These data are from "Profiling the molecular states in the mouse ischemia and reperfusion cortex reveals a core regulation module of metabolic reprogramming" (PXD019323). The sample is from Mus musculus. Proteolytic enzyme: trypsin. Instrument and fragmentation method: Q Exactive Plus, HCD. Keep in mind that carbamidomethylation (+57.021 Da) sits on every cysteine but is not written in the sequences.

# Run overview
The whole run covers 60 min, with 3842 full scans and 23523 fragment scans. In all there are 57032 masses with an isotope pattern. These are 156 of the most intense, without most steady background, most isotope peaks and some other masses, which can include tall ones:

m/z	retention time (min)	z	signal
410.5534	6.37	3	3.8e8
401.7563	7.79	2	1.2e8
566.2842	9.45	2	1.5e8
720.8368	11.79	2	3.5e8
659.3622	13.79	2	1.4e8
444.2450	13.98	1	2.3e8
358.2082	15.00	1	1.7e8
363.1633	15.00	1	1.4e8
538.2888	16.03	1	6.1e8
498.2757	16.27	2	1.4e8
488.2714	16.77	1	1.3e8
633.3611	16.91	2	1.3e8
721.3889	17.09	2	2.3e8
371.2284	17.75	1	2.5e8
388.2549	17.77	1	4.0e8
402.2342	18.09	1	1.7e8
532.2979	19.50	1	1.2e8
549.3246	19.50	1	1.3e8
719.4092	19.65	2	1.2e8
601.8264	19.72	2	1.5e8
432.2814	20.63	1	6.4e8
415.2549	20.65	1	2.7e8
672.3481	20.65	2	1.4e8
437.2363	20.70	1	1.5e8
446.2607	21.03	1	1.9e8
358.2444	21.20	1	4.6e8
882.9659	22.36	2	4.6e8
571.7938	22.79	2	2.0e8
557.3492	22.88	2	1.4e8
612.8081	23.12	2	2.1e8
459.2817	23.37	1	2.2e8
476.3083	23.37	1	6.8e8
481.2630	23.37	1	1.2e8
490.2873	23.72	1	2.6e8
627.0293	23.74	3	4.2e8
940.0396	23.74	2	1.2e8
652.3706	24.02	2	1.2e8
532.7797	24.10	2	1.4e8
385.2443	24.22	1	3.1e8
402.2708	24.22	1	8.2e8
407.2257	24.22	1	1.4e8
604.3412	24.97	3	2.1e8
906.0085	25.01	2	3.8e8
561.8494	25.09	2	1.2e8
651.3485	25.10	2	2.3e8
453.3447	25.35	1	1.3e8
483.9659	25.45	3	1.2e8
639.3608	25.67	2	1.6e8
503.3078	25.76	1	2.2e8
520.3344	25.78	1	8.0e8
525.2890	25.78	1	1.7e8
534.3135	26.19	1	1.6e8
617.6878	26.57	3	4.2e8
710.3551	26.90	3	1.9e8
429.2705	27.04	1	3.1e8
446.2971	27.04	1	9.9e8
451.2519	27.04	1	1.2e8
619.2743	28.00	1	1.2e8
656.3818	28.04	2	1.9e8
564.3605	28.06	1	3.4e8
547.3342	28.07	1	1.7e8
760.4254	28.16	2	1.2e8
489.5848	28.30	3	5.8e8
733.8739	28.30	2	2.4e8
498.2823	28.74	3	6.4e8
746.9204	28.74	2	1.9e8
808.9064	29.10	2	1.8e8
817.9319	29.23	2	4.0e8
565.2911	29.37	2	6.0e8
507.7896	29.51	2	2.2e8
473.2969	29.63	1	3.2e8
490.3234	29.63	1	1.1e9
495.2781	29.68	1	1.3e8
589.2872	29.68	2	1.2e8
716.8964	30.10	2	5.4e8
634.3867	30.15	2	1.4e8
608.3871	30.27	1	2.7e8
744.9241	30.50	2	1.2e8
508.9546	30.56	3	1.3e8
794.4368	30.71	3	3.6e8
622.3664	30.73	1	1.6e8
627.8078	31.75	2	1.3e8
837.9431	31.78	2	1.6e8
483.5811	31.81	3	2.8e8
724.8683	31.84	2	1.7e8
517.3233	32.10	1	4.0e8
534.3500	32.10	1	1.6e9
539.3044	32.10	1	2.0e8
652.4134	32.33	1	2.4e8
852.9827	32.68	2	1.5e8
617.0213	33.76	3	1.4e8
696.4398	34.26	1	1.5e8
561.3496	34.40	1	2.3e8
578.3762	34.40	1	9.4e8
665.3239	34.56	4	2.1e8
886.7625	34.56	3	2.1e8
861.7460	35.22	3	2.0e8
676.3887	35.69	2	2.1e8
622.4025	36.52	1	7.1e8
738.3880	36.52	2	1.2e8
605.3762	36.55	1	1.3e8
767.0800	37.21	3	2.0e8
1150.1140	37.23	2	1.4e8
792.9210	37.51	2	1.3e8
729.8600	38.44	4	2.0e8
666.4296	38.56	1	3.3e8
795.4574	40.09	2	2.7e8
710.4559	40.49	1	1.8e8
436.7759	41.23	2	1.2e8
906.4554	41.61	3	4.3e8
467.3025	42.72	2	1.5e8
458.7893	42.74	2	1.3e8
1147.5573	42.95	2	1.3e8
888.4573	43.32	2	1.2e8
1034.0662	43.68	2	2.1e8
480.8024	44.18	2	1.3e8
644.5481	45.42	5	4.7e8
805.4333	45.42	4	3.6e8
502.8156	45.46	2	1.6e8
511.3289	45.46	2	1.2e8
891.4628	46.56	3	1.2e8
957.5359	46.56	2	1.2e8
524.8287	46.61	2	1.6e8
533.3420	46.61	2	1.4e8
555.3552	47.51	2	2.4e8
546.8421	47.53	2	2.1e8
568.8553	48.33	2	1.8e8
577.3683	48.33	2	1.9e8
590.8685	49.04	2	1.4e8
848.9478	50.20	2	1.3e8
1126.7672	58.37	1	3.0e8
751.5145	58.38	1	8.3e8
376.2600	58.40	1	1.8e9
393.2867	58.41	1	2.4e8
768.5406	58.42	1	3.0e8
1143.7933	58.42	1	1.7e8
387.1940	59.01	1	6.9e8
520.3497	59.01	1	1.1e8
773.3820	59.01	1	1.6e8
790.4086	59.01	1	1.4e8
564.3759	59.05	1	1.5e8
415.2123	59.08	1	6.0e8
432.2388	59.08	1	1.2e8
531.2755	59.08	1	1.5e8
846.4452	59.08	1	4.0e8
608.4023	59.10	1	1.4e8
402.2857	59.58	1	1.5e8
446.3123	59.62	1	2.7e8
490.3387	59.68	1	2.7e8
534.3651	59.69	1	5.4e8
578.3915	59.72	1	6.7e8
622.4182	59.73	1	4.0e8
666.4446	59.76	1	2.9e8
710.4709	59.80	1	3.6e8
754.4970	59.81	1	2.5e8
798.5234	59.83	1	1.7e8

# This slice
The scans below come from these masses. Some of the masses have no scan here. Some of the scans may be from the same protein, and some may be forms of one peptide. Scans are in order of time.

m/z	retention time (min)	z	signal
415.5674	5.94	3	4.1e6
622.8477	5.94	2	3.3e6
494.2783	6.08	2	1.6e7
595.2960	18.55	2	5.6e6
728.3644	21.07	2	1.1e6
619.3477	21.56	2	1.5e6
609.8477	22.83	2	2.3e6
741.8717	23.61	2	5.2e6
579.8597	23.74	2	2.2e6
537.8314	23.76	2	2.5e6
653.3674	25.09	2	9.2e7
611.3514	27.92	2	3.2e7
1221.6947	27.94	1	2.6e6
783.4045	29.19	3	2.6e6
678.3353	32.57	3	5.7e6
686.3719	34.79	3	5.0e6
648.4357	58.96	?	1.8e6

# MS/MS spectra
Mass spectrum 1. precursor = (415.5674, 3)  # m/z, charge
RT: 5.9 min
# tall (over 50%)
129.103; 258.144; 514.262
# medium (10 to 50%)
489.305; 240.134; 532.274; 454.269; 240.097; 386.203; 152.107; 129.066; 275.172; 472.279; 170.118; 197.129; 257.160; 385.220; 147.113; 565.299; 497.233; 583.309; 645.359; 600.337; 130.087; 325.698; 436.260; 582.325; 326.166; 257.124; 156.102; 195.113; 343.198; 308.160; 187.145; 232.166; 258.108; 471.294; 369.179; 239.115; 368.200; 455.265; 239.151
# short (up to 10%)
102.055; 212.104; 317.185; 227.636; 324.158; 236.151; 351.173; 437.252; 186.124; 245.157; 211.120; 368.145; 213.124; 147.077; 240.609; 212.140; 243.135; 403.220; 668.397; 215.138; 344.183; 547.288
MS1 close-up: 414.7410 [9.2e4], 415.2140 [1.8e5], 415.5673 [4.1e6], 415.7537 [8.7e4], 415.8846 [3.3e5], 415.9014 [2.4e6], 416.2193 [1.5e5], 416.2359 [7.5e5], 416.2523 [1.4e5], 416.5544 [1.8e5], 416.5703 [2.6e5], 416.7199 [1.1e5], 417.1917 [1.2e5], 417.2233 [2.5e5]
Assignment: K(hib)EKQIEQQK (strong)
From: V-type proton ATPase subunit E 1 (Atp6v1e1, P50518) (or a close relative)
Fragment matches: 102.055: E immonium; 129.103: y(1)-H2O; 130.087: y(1)-NH3; 147.113: y(1); 187.145: a(1); 227.636: b(3)-H2O²⁺; 257.160: y(2)-H2O; 258.144: y(2)-NH3; 275.172: y(2); 344.183: b(2); 385.220: y(3)-H2O; 386.203: y(3)-NH3; 454.269: b(3)-H2O; 472.279: b(3); 514.262: y(4)-H2O; 532.274: y(4); 582.325: b(4)-H2O; 583.309: b(4)-NH3; 600.337: b(4); 645.359: y(5)

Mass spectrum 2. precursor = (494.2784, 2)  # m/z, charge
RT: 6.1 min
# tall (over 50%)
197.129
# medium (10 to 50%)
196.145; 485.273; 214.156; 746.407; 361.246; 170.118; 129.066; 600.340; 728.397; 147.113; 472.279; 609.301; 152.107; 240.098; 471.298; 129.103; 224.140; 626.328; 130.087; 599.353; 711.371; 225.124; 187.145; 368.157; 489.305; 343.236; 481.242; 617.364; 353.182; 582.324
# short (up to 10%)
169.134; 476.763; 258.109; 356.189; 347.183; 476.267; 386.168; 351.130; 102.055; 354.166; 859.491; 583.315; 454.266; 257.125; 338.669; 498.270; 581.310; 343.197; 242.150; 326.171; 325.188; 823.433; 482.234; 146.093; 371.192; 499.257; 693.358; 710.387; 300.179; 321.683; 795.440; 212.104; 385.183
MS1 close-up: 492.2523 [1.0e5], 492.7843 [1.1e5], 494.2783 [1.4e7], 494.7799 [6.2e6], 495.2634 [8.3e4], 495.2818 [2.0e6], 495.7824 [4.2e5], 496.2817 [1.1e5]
Assignment: QIEQQK(hib)K (strong)
From: V-type proton ATPase subunit E 1 (Atp6v1e1, P50518) (or a close relative)
Fragment matches: 102.055: E immonium; 129.103: y(1)-H2O; 130.087: y(1)-NH3; 147.113: y(1); 214.156: a(2); 224.140: b(2)-H2O; 225.124: b(2)-NH3; 240.098: int(EQ-H2O); 242.150: b(2); 257.125: int(QQ); 258.109: int(EQ); 343.197: a(3); 343.236: y(2)-H2O; 353.182: b(3)-H2O; 354.166: b(3)-NH3; 361.246: y(2); 368.157: int(EQQ-H2O); 371.192: b(3); 386.168: int(EQQ); 471.298: y(3)-H2O; 472.279: y(3)-NH3; 481.242: b(4)-H2O; 485.273: precursor-H2O²⁺; 489.305: y(3); 499.257: b(4); 599.353: y(4)-H2O; 600.340: y(4)-NH3; 609.301: b(5)-H2O; 617.364: y(4); 728.397: y(5)-H2O; 746.407: y(5); 823.433: b(6)-H2O; 859.491: y(6)

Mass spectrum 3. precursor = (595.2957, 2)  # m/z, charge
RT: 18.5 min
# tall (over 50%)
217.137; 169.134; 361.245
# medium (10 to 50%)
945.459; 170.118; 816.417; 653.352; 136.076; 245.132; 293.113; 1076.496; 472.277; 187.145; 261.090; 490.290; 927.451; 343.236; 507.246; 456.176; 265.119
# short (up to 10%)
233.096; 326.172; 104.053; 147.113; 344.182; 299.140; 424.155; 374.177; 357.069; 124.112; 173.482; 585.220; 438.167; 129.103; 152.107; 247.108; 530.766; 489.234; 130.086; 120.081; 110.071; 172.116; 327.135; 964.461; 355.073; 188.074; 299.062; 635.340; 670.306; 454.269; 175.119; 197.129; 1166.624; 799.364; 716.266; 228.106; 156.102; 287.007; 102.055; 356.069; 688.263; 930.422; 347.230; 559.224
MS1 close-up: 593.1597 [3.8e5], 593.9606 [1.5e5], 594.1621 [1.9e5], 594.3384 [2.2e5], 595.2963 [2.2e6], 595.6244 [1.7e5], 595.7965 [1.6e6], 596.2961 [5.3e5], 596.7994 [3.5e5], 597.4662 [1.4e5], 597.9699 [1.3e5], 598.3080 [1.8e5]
Assignment: IMEYYEK(hib)K (strong)
From: V-type proton ATPase subunit E 1 (Atp6v1e1, P50518)
Fragment matches: 102.055: E immonium; 104.053: M immonium; 129.103: y(1)-H2O; 130.086: y(1)-NH3; 136.076: Y immonium; 147.113: y(1); 217.137: a(2); 233.096: int(ME-CO); 245.132: b(2); 261.090: int(ME); 265.119: int(EY-CO); 293.113: int(EY); 299.140: int(YY-CO); 326.172: int(EK(hib)-H2O); 327.135: int(YY); 343.236: y(2)-H2O; 344.182: int(EK(hib)); 361.245: y(2); 374.177: b(3); 424.155: int(MEY); 438.167: int(EYY-H2O); 456.176: int(EYY); 472.277: y(3)-H2O; 489.234: int(YEK(hib)-H2O); 490.290: y(3); 507.246: int(YEK(hib)); 585.220: int(EYYE); 635.340: y(4)-H2O; 653.352: y(4); 670.306: int(YYEK(hib)); 816.417: y(5); 927.451: y(6)-H2O; 945.459: y(6); 1076.496: y(7)

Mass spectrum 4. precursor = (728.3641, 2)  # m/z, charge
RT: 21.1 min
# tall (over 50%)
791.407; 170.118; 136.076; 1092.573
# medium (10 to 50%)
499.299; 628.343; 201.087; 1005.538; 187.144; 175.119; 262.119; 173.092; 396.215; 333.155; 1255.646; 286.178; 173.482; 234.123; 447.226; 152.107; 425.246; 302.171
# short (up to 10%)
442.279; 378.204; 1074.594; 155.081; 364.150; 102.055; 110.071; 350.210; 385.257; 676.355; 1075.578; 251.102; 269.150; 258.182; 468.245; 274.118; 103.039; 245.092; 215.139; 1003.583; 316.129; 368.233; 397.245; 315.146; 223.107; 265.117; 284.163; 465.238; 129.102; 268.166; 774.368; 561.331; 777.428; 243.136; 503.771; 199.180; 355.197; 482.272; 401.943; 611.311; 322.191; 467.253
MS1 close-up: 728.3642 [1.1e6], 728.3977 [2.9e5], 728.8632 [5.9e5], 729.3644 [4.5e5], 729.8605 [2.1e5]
Assignment: AEYSK(hib)YEGGPLR (strong)
From: Caskin-1 (Caskin1, Q6P9K8)
Fragment matches: 102.055: E immonium; 136.076: Y immonium; 155.081: int(GP); 173.092: a(2); 175.119: y(1); 201.087: b(2); 223.107: int(YS-CO); 251.102: int(YS); 268.166: int(GPL); 284.163: int(SK(hib)-H2O); 302.171: int(SK(hib)); 350.210: int(K(hib)Y-CO); 364.150: b(3); 368.233: y(3)-NH3; 378.204: int(K(hib)Y); 385.257: y(3); 442.279: y(4); 447.226: int(YSK(hib)-H2O); 465.238: int(YSK(hib)); 482.272: y(5)-NH3; 499.299: y(5); 611.311: y(6)-NH3; 628.343: y(6); 791.407: y(7); 1005.538: y(8); 1092.573: y(9); 1255.646: y(10)

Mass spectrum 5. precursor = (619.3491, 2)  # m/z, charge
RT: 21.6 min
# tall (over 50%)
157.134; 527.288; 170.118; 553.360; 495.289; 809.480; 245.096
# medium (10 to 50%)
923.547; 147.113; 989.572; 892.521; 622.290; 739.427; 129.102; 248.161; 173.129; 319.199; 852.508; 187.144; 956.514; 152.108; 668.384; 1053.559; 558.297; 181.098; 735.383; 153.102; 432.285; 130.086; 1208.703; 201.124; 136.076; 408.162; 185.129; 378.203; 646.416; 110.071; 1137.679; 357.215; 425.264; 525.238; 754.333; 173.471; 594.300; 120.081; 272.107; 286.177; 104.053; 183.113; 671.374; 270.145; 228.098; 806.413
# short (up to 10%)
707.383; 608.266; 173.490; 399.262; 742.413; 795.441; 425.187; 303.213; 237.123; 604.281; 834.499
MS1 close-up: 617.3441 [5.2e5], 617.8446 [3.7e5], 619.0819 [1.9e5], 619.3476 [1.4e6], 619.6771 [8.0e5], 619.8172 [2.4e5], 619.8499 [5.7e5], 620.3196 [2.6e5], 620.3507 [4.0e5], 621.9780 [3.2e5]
Assignment: AIPM(ox)YK(hib)IATK (strong)
From: V-type proton ATPase subunit E 1 (Atp6v1e1, P50518)
Fragment matches: 104.053: M immonium; 129.102: y(1)-H2O; 130.086: y(1)-NH3; 136.076: Y immonium; 147.113: y(1); 157.134: a(2); 185.129: b(2); 248.161: y(2); 286.177: int(IAT); 319.199: y(3); 399.262: int(K(hib)IA); 408.162: int(PM(ox)Y); 432.285: y(4); 495.289: y(8)-CH4SO²⁺; 525.238: int(M(ox)YK(hib)); 527.288: y(8)²⁺; 622.290: int(PM(ox)YK(hib)); 646.416: y(5); 742.413: b(6)-CH4SO; 806.413: b(6); 809.480: y(6); 892.521: y(7)-CH4SO; 956.514: y(7); 989.572: y(8)-CH4SO; 1053.559: y(8)

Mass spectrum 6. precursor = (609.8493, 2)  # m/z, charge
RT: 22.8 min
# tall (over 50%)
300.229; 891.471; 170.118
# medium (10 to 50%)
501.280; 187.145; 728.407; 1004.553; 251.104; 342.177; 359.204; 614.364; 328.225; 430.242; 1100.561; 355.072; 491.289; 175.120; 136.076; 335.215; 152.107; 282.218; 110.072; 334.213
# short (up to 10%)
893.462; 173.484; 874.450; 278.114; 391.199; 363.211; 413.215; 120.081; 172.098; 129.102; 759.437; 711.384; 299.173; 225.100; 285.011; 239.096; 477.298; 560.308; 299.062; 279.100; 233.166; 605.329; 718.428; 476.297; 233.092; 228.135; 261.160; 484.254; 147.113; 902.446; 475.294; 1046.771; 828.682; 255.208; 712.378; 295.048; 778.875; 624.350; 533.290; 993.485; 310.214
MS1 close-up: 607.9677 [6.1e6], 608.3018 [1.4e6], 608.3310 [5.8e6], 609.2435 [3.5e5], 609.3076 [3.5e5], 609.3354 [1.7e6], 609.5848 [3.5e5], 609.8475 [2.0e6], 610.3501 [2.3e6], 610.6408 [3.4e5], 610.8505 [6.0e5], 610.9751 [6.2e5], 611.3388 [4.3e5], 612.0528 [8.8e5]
Assignment: K(hib)LYNIAAPSR (strong)
From: Lysophosphatidylserine lipase ABHD12 (Abhd12, Q99LR1)
Fragment matches: 136.076: Y immonium; 175.120: y(1); 187.145: a(1); 228.135: int(NI); 278.114: int(YN); 299.173: y(6)-NH3²⁺; 300.229: a(2); 310.214: b(2)-H2O; 328.225: b(2); 342.177: y(3)-NH3; 359.204: y(3); 391.199: int(LYN); 413.215: y(4)-NH3; 430.242: y(4); 484.254: y(5)-NH3; 491.289: b(3); 501.280: y(5); 605.329: b(4); 614.364: y(6); 711.384: y(7)-NH3; 728.407: y(7); 874.450: y(8)-NH3; 891.471: y(8); 1004.553: y(9)

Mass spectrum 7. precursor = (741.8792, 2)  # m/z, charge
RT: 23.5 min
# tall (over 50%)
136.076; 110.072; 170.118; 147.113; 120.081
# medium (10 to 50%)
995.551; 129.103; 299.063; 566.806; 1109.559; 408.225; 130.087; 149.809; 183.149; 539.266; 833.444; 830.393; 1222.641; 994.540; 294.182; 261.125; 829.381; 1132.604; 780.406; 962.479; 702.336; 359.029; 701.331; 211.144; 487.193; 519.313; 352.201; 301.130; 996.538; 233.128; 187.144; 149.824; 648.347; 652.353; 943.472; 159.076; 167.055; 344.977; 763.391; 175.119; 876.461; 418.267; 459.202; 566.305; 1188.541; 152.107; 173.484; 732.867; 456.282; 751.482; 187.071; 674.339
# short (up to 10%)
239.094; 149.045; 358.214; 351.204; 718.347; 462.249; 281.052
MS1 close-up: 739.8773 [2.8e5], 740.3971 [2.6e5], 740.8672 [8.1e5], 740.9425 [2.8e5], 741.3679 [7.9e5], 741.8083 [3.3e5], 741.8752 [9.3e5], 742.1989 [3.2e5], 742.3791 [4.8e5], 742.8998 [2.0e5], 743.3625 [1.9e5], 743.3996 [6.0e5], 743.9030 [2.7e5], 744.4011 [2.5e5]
Assignment: YPLFEGQETGK(hib)K (strong)
From: Glycine--tRNA ligase (Gars1, Q9CZD3)
Fragment matches: 120.081: F immonium; 129.103: y(1)-H2O; 130.087: y(1)-NH3; 136.076: Y immonium; 147.113: y(1); 233.128: a(2); 261.125: b(2); 358.214: int(PLF); 418.267: y(3); 519.313: y(4); 648.347: y(5); 732.867: precursor-H2O²⁺; 833.444: y(7); 962.479: y(8); 1109.559: y(9); 1222.641: y(10)

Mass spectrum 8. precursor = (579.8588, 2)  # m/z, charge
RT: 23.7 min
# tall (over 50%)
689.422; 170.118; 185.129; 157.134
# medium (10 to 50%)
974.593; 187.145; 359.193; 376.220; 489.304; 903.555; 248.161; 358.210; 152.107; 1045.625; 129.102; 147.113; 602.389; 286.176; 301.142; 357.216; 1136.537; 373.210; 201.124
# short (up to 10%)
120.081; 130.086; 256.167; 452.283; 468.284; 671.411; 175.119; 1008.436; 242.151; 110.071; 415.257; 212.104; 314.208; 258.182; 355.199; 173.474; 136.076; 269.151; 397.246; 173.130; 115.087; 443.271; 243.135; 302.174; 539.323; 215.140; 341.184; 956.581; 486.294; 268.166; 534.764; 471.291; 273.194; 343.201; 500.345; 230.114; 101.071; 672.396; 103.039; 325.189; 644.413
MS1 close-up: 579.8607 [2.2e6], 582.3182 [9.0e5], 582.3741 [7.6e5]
Assignment: LAAK(hib)SLIQTK (strong)
From: von Willebrand factor A domain-containing protein 5A (Vwa5a, Q99KC8)
Fragment matches: 101.071: Q immonium; 129.102: y(1)-H2O; 130.086: y(1)-NH3; 147.113: y(1); 157.134: a(2); 173.130: int(SL-CO); 185.129: b(2); 201.124: int(SL); 212.104: int(QT-H2O); 230.114: int(QT); 242.151: int(IQ); 248.161: y(2); 256.167: b(3); 258.182: int(AK(hib)-CO); 286.176: int(AK(hib)); 302.174: int(K(hib)S); 314.208: int(SLI); 325.189: int(IQT-H2O); 343.201: int(IQT); 355.199: int(AK(hib)S-H2O); 357.216: int(AAK(hib)); 358.210: y(3)-H2O; 359.193: y(3)-NH3; 373.210: int(AK(hib)S); 376.220: y(3); 397.246: int(K(hib)SL-H2O); 415.257: int(K(hib)SL); 443.271: y(7)-H2O²⁺; 452.283: y(7)²⁺; 471.291: y(4)-H2O; 486.294: int(AK(hib)SL); 489.304: y(4); 539.323: b(5)-H2O; 602.389: y(5); 671.411: y(6)-H2O; 672.396: y(6)-NH3; 689.422: y(6); 903.555: y(7); 956.581: y(8)-H2O; 974.593: y(8); 1045.625: y(9)

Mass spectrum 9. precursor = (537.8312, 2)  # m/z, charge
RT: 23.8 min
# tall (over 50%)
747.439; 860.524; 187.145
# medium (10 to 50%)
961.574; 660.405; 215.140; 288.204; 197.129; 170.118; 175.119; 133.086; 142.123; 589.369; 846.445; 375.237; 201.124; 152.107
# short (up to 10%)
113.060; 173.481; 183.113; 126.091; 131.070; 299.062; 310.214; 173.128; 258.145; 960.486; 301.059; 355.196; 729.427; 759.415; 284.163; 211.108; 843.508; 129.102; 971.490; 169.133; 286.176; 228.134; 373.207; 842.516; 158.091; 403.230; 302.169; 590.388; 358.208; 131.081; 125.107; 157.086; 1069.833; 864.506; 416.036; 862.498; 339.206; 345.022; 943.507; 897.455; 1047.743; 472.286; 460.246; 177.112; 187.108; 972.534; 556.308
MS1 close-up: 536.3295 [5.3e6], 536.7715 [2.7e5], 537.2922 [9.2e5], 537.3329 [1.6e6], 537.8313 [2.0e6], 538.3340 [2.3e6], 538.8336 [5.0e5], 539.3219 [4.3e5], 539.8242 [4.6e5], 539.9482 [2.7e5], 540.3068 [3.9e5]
Assignment: LTLSAK(hib)SIR (strong)
From: Aspartoacylase (Aspa, Q8R3P0)
Fragment matches: 158.091: y(1)-NH3; 173.128: int(LS-CO); 175.119: y(1); 183.113: int(LS-H2O); 187.145: a(2); 197.129: b(2)-H2O; 201.124: int(LS); 215.140: b(2); 286.176: int(AK(hib)); 288.204: y(2); 310.214: b(3)-H2O; 355.196: int(SAK(hib)-H2O); 358.208: y(3)-NH3; 373.207: int(SAK(hib)); 375.237: y(3); 472.286: y(8)-H2O²⁺; 589.369: y(4); 660.405: y(5); 729.427: y(6)-H2O; 747.439: y(6); 842.516: y(7)-H2O; 860.524: y(7); 961.574: y(8)

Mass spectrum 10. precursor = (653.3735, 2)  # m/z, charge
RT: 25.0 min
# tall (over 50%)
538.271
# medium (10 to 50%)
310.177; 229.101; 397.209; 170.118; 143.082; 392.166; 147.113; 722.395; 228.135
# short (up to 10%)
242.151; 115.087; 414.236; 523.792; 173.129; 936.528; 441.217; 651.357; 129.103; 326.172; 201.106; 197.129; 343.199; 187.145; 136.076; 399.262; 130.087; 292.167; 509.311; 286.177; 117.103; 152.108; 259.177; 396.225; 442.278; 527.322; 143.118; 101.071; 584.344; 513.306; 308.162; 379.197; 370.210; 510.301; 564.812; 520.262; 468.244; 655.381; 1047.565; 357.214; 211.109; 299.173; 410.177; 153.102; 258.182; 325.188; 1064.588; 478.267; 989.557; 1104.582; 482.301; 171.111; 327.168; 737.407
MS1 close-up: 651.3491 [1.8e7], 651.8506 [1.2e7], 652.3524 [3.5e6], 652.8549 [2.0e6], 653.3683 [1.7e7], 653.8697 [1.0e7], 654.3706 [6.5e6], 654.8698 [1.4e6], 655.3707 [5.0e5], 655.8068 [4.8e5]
Assignment: AAVQK(hib)AIPMYK (strong)
From: V-type proton ATPase subunit E 1 (Atp6v1e1, P50518)
Fragment matches: 101.071: Q immonium; 115.087: a(2); 129.103: y(1)-H2O; 130.087: y(1)-NH3; 136.076: Y immonium; 143.082: b(2); 147.113: y(1); 201.106: int(PM-CO); 228.135: int(VQ); 229.101: int(PM); 242.151: b(3); 258.182: int(K(hib)A-CO); 286.177: int(K(hib)A); 292.167: y(2)-H2O; 299.173: int(AVQ); 310.177: y(2); 343.199: int(QK(hib)); 370.210: b(4); 392.166: int(PMY); 399.262: int(K(hib)AI); 414.236: int(QK(hib)A); 441.217: y(3); 513.306: int(AVQK(hib)); 520.262: y(4)-H2O; 527.322: int(QK(hib)AI); 538.271: y(4); 584.344: b(5); 651.357: y(5); 655.381: b(6); 722.395: y(6); 936.528: y(7); 1047.565: y(8)-NH3; 1064.588: y(8)

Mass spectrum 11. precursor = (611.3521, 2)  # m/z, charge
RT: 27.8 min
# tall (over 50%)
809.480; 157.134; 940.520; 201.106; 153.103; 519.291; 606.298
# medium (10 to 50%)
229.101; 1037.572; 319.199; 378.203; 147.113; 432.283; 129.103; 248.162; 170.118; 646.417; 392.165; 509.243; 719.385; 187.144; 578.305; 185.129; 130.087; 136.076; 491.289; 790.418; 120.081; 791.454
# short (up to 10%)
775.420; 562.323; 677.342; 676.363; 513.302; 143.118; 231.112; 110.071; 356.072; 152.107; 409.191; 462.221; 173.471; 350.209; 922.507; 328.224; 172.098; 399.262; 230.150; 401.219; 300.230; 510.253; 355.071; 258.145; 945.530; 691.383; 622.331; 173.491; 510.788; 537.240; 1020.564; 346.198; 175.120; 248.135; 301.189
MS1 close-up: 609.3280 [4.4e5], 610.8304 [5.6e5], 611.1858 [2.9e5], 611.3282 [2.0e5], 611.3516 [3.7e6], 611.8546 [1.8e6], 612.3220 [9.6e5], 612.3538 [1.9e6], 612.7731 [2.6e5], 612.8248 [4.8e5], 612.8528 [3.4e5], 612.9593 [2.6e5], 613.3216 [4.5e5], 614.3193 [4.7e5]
Relative to scan 5, this peptide measures about 15.99 Da lighter. Shared peaks include that scan's b(2), y(1), y(2), y(3), y(4), y(5) and y(6). Shifted by that mass, divided by the ion's charge: that scan's b(6) to 790.418, y(7) to 940.520, y(8) to 1037.572, y(8)²⁺ to 519.291.
Assignment: AIPMYK(hib)IATK (strong)
From: V-type proton ATPase subunit E 1 (Atp6v1e1, P50518)
Fragment matches: 129.103: y(1)-H2O; 130.087: y(1)-NH3; 136.076: Y immonium; 147.113: y(1); 157.134: a(2); 185.129: b(2); 201.106: int(PM-CO); 229.101: int(PM); 230.150: y(2)-H2O; 248.162: y(2); 300.230: int(K(hib)I-CO); 301.189: y(3)-H2O; 319.199: y(3); 328.224: int(K(hib)I); 350.209: int(YK(hib)-CO); 378.203: int(YK(hib)); 392.165: int(PMY); 399.262: int(K(hib)IA); 432.283: y(4); 491.289: int(YK(hib)I); 509.243: int(MYK(hib)); 519.291: y(8)²⁺; 562.323: int(YK(hib)IA); 606.298: int(PMYK(hib)); 622.331: int(MYK(hib)I); 646.417: y(5); 719.385: int(PMYK(hib)I); 790.418: b(6); 809.480: y(6); 922.507: y(7)-H2O; 940.520: y(7); 1037.572: y(8)

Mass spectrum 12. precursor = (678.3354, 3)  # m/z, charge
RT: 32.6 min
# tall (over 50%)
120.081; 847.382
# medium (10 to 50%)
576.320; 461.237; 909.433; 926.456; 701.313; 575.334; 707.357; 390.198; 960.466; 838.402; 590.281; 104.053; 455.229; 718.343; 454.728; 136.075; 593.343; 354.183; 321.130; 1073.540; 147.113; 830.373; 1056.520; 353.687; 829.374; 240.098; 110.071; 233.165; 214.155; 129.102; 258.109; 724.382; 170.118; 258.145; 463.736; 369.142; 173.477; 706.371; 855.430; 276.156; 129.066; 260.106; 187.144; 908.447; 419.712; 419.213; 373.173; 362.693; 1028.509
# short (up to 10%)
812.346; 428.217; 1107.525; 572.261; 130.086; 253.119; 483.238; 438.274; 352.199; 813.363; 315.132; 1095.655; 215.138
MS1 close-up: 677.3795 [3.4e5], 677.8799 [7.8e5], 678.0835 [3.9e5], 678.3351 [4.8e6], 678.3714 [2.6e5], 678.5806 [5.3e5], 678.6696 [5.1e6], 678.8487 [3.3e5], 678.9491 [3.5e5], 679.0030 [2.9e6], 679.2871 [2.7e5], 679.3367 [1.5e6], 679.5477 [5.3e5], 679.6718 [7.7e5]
Assignment: QIK(hib)HMMAFIEQEANEK (strong)
From: V-type proton ATPase subunit E 1 (Atp6v1e1, P50518) (or a close relative)
Fragment matches: 104.053: M immonium; 110.071: H immonium; 120.081: F immonium; 129.102: y(1)-H2O; 130.086: y(1)-NH3; 147.113: y(1); 214.155: a(2); 240.098: int(EQ-H2O); 258.109: int(EQ); 258.145: y(2)-H2O; 276.156: y(2); 315.132: int(EAN); 352.199: int(K(hib)H); 353.687: b(5)-H2O²⁺; 354.183: b(5)-NH3²⁺; 362.693: b(5)²⁺; 373.173: y(3)-NH3; 390.198: y(3); 419.213: b(6)-H2O²⁺; 419.712: b(6)-H2O²⁺ 13C; 428.217: b(6)²⁺; 438.274: b(3)-H2O; 454.728: b(7)-H2O²⁺; 455.229: b(7)-NH3²⁺; 461.237: y(4); 463.736: b(7)²⁺; 483.238: int(K(hib)HM); 572.261: y(5)-H2O; 575.334: b(4)-H2O; 576.320: b(4)-NH3; 590.281: y(5); 593.343: b(4); 701.313: y(6)-NH3; 706.371: b(5)-H2O; 707.357: b(5)-NH3; 718.343: y(6); 724.382: b(5); 829.374: y(7)-H2O; 838.402: b(6)-NH3; 847.382: y(7); 855.430: b(6); 908.447: b(7)-H2O; 909.433: b(7)-NH3; 926.456: b(7); 960.466: y(8); 1056.520: b(8)-NH3; 1073.540: b(8); 1107.525: y(9)

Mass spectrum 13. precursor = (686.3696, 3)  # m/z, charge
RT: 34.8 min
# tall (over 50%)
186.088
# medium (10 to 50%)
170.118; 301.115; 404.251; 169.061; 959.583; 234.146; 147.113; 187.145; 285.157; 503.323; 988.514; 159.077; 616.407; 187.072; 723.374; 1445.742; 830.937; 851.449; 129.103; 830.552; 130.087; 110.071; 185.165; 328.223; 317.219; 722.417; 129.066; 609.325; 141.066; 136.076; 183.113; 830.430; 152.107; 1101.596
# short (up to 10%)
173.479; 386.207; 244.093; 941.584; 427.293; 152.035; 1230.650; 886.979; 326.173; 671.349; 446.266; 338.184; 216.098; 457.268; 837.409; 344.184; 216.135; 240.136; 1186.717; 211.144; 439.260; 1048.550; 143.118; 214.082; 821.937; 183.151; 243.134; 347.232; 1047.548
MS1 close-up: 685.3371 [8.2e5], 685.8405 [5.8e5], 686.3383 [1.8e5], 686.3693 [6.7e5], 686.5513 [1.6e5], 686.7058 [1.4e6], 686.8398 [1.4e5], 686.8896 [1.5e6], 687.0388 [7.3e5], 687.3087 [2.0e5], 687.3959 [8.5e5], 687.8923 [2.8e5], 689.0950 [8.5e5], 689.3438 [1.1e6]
Assignment: GQVLK(hib)SQELHELYEGLK (strong)
From: Pyridoxal kinase (Pdxk, Q8K183)
Fragment matches: 110.071: H immonium; 129.103: y(1)-H2O; 130.087: y(1)-NH3; 136.076: Y immonium; 147.113: y(1); 169.061: b(2)-NH3; 186.088: b(2); 285.157: b(3); 317.219: y(3); 427.293: int(VLK(hib)); 446.266: y(4); 609.325: y(5); 671.349: y(11)-NH3²⁺; 722.417: y(6); 723.374: y(12)²⁺; 830.430: y(13)²⁺; 830.937: y(13)²⁺ 13C; 851.449: y(7); 886.979: y(14)²⁺; 988.514: y(8); 1101.596: y(9); 1230.650: y(10); 1445.742: y(12)

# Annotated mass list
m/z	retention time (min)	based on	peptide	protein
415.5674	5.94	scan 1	K(hib)EKQIEQQK	Atp6v1e1 (or a close relative)
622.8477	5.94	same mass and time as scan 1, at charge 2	K(hib)EKQIEQQK	Atp6v1e1 (or a close relative)
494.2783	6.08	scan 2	QIEQQK(hib)K	Atp6v1e1 (or a close relative)
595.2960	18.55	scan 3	IMEYYEK(hib)K	Atp6v1e1
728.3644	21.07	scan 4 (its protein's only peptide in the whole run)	AEYSK(hib)YEGGPLR	Caskin1 (rests on one peptide)
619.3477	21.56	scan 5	AIPM(ox)YK(hib)IATK	Atp6v1e1
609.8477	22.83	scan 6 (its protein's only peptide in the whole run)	K(hib)LYNIAAPSR	Abhd12 (rests on one peptide)
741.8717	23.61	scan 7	YPLFEGQETGK(hib)K	Gars1
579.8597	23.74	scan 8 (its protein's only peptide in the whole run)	LAAK(hib)SLIQTK	Vwa5a (rests on one peptide)
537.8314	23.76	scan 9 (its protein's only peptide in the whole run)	LTLSAK(hib)SIR	Aspa (rests on one peptide)
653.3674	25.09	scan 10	AAVQK(hib)AIPMYK	Atp6v1e1
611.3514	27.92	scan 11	AIPMYK(hib)IATK	Atp6v1e1
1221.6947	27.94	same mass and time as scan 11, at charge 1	AIPMYK(hib)IATK	Atp6v1e1
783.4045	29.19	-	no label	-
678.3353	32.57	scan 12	QIK(hib)HMMAFIEQEANEK	Atp6v1e1 (or a close relative)
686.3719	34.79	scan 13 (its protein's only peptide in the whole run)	GQVLK(hib)SQELHELYEGLK	Pdxk (rests on one peptide)
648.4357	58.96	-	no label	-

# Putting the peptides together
- Scans 1, 2, 3, 5, 10, 11 and 12: 6 peptides of V-type proton ATPase subunit E 1 (Atp6v1e1, P50518). These scans cover residues 11-26, 53-69 and 146-160 of its 226 residues. 3 of the peptides could also come from a close relative.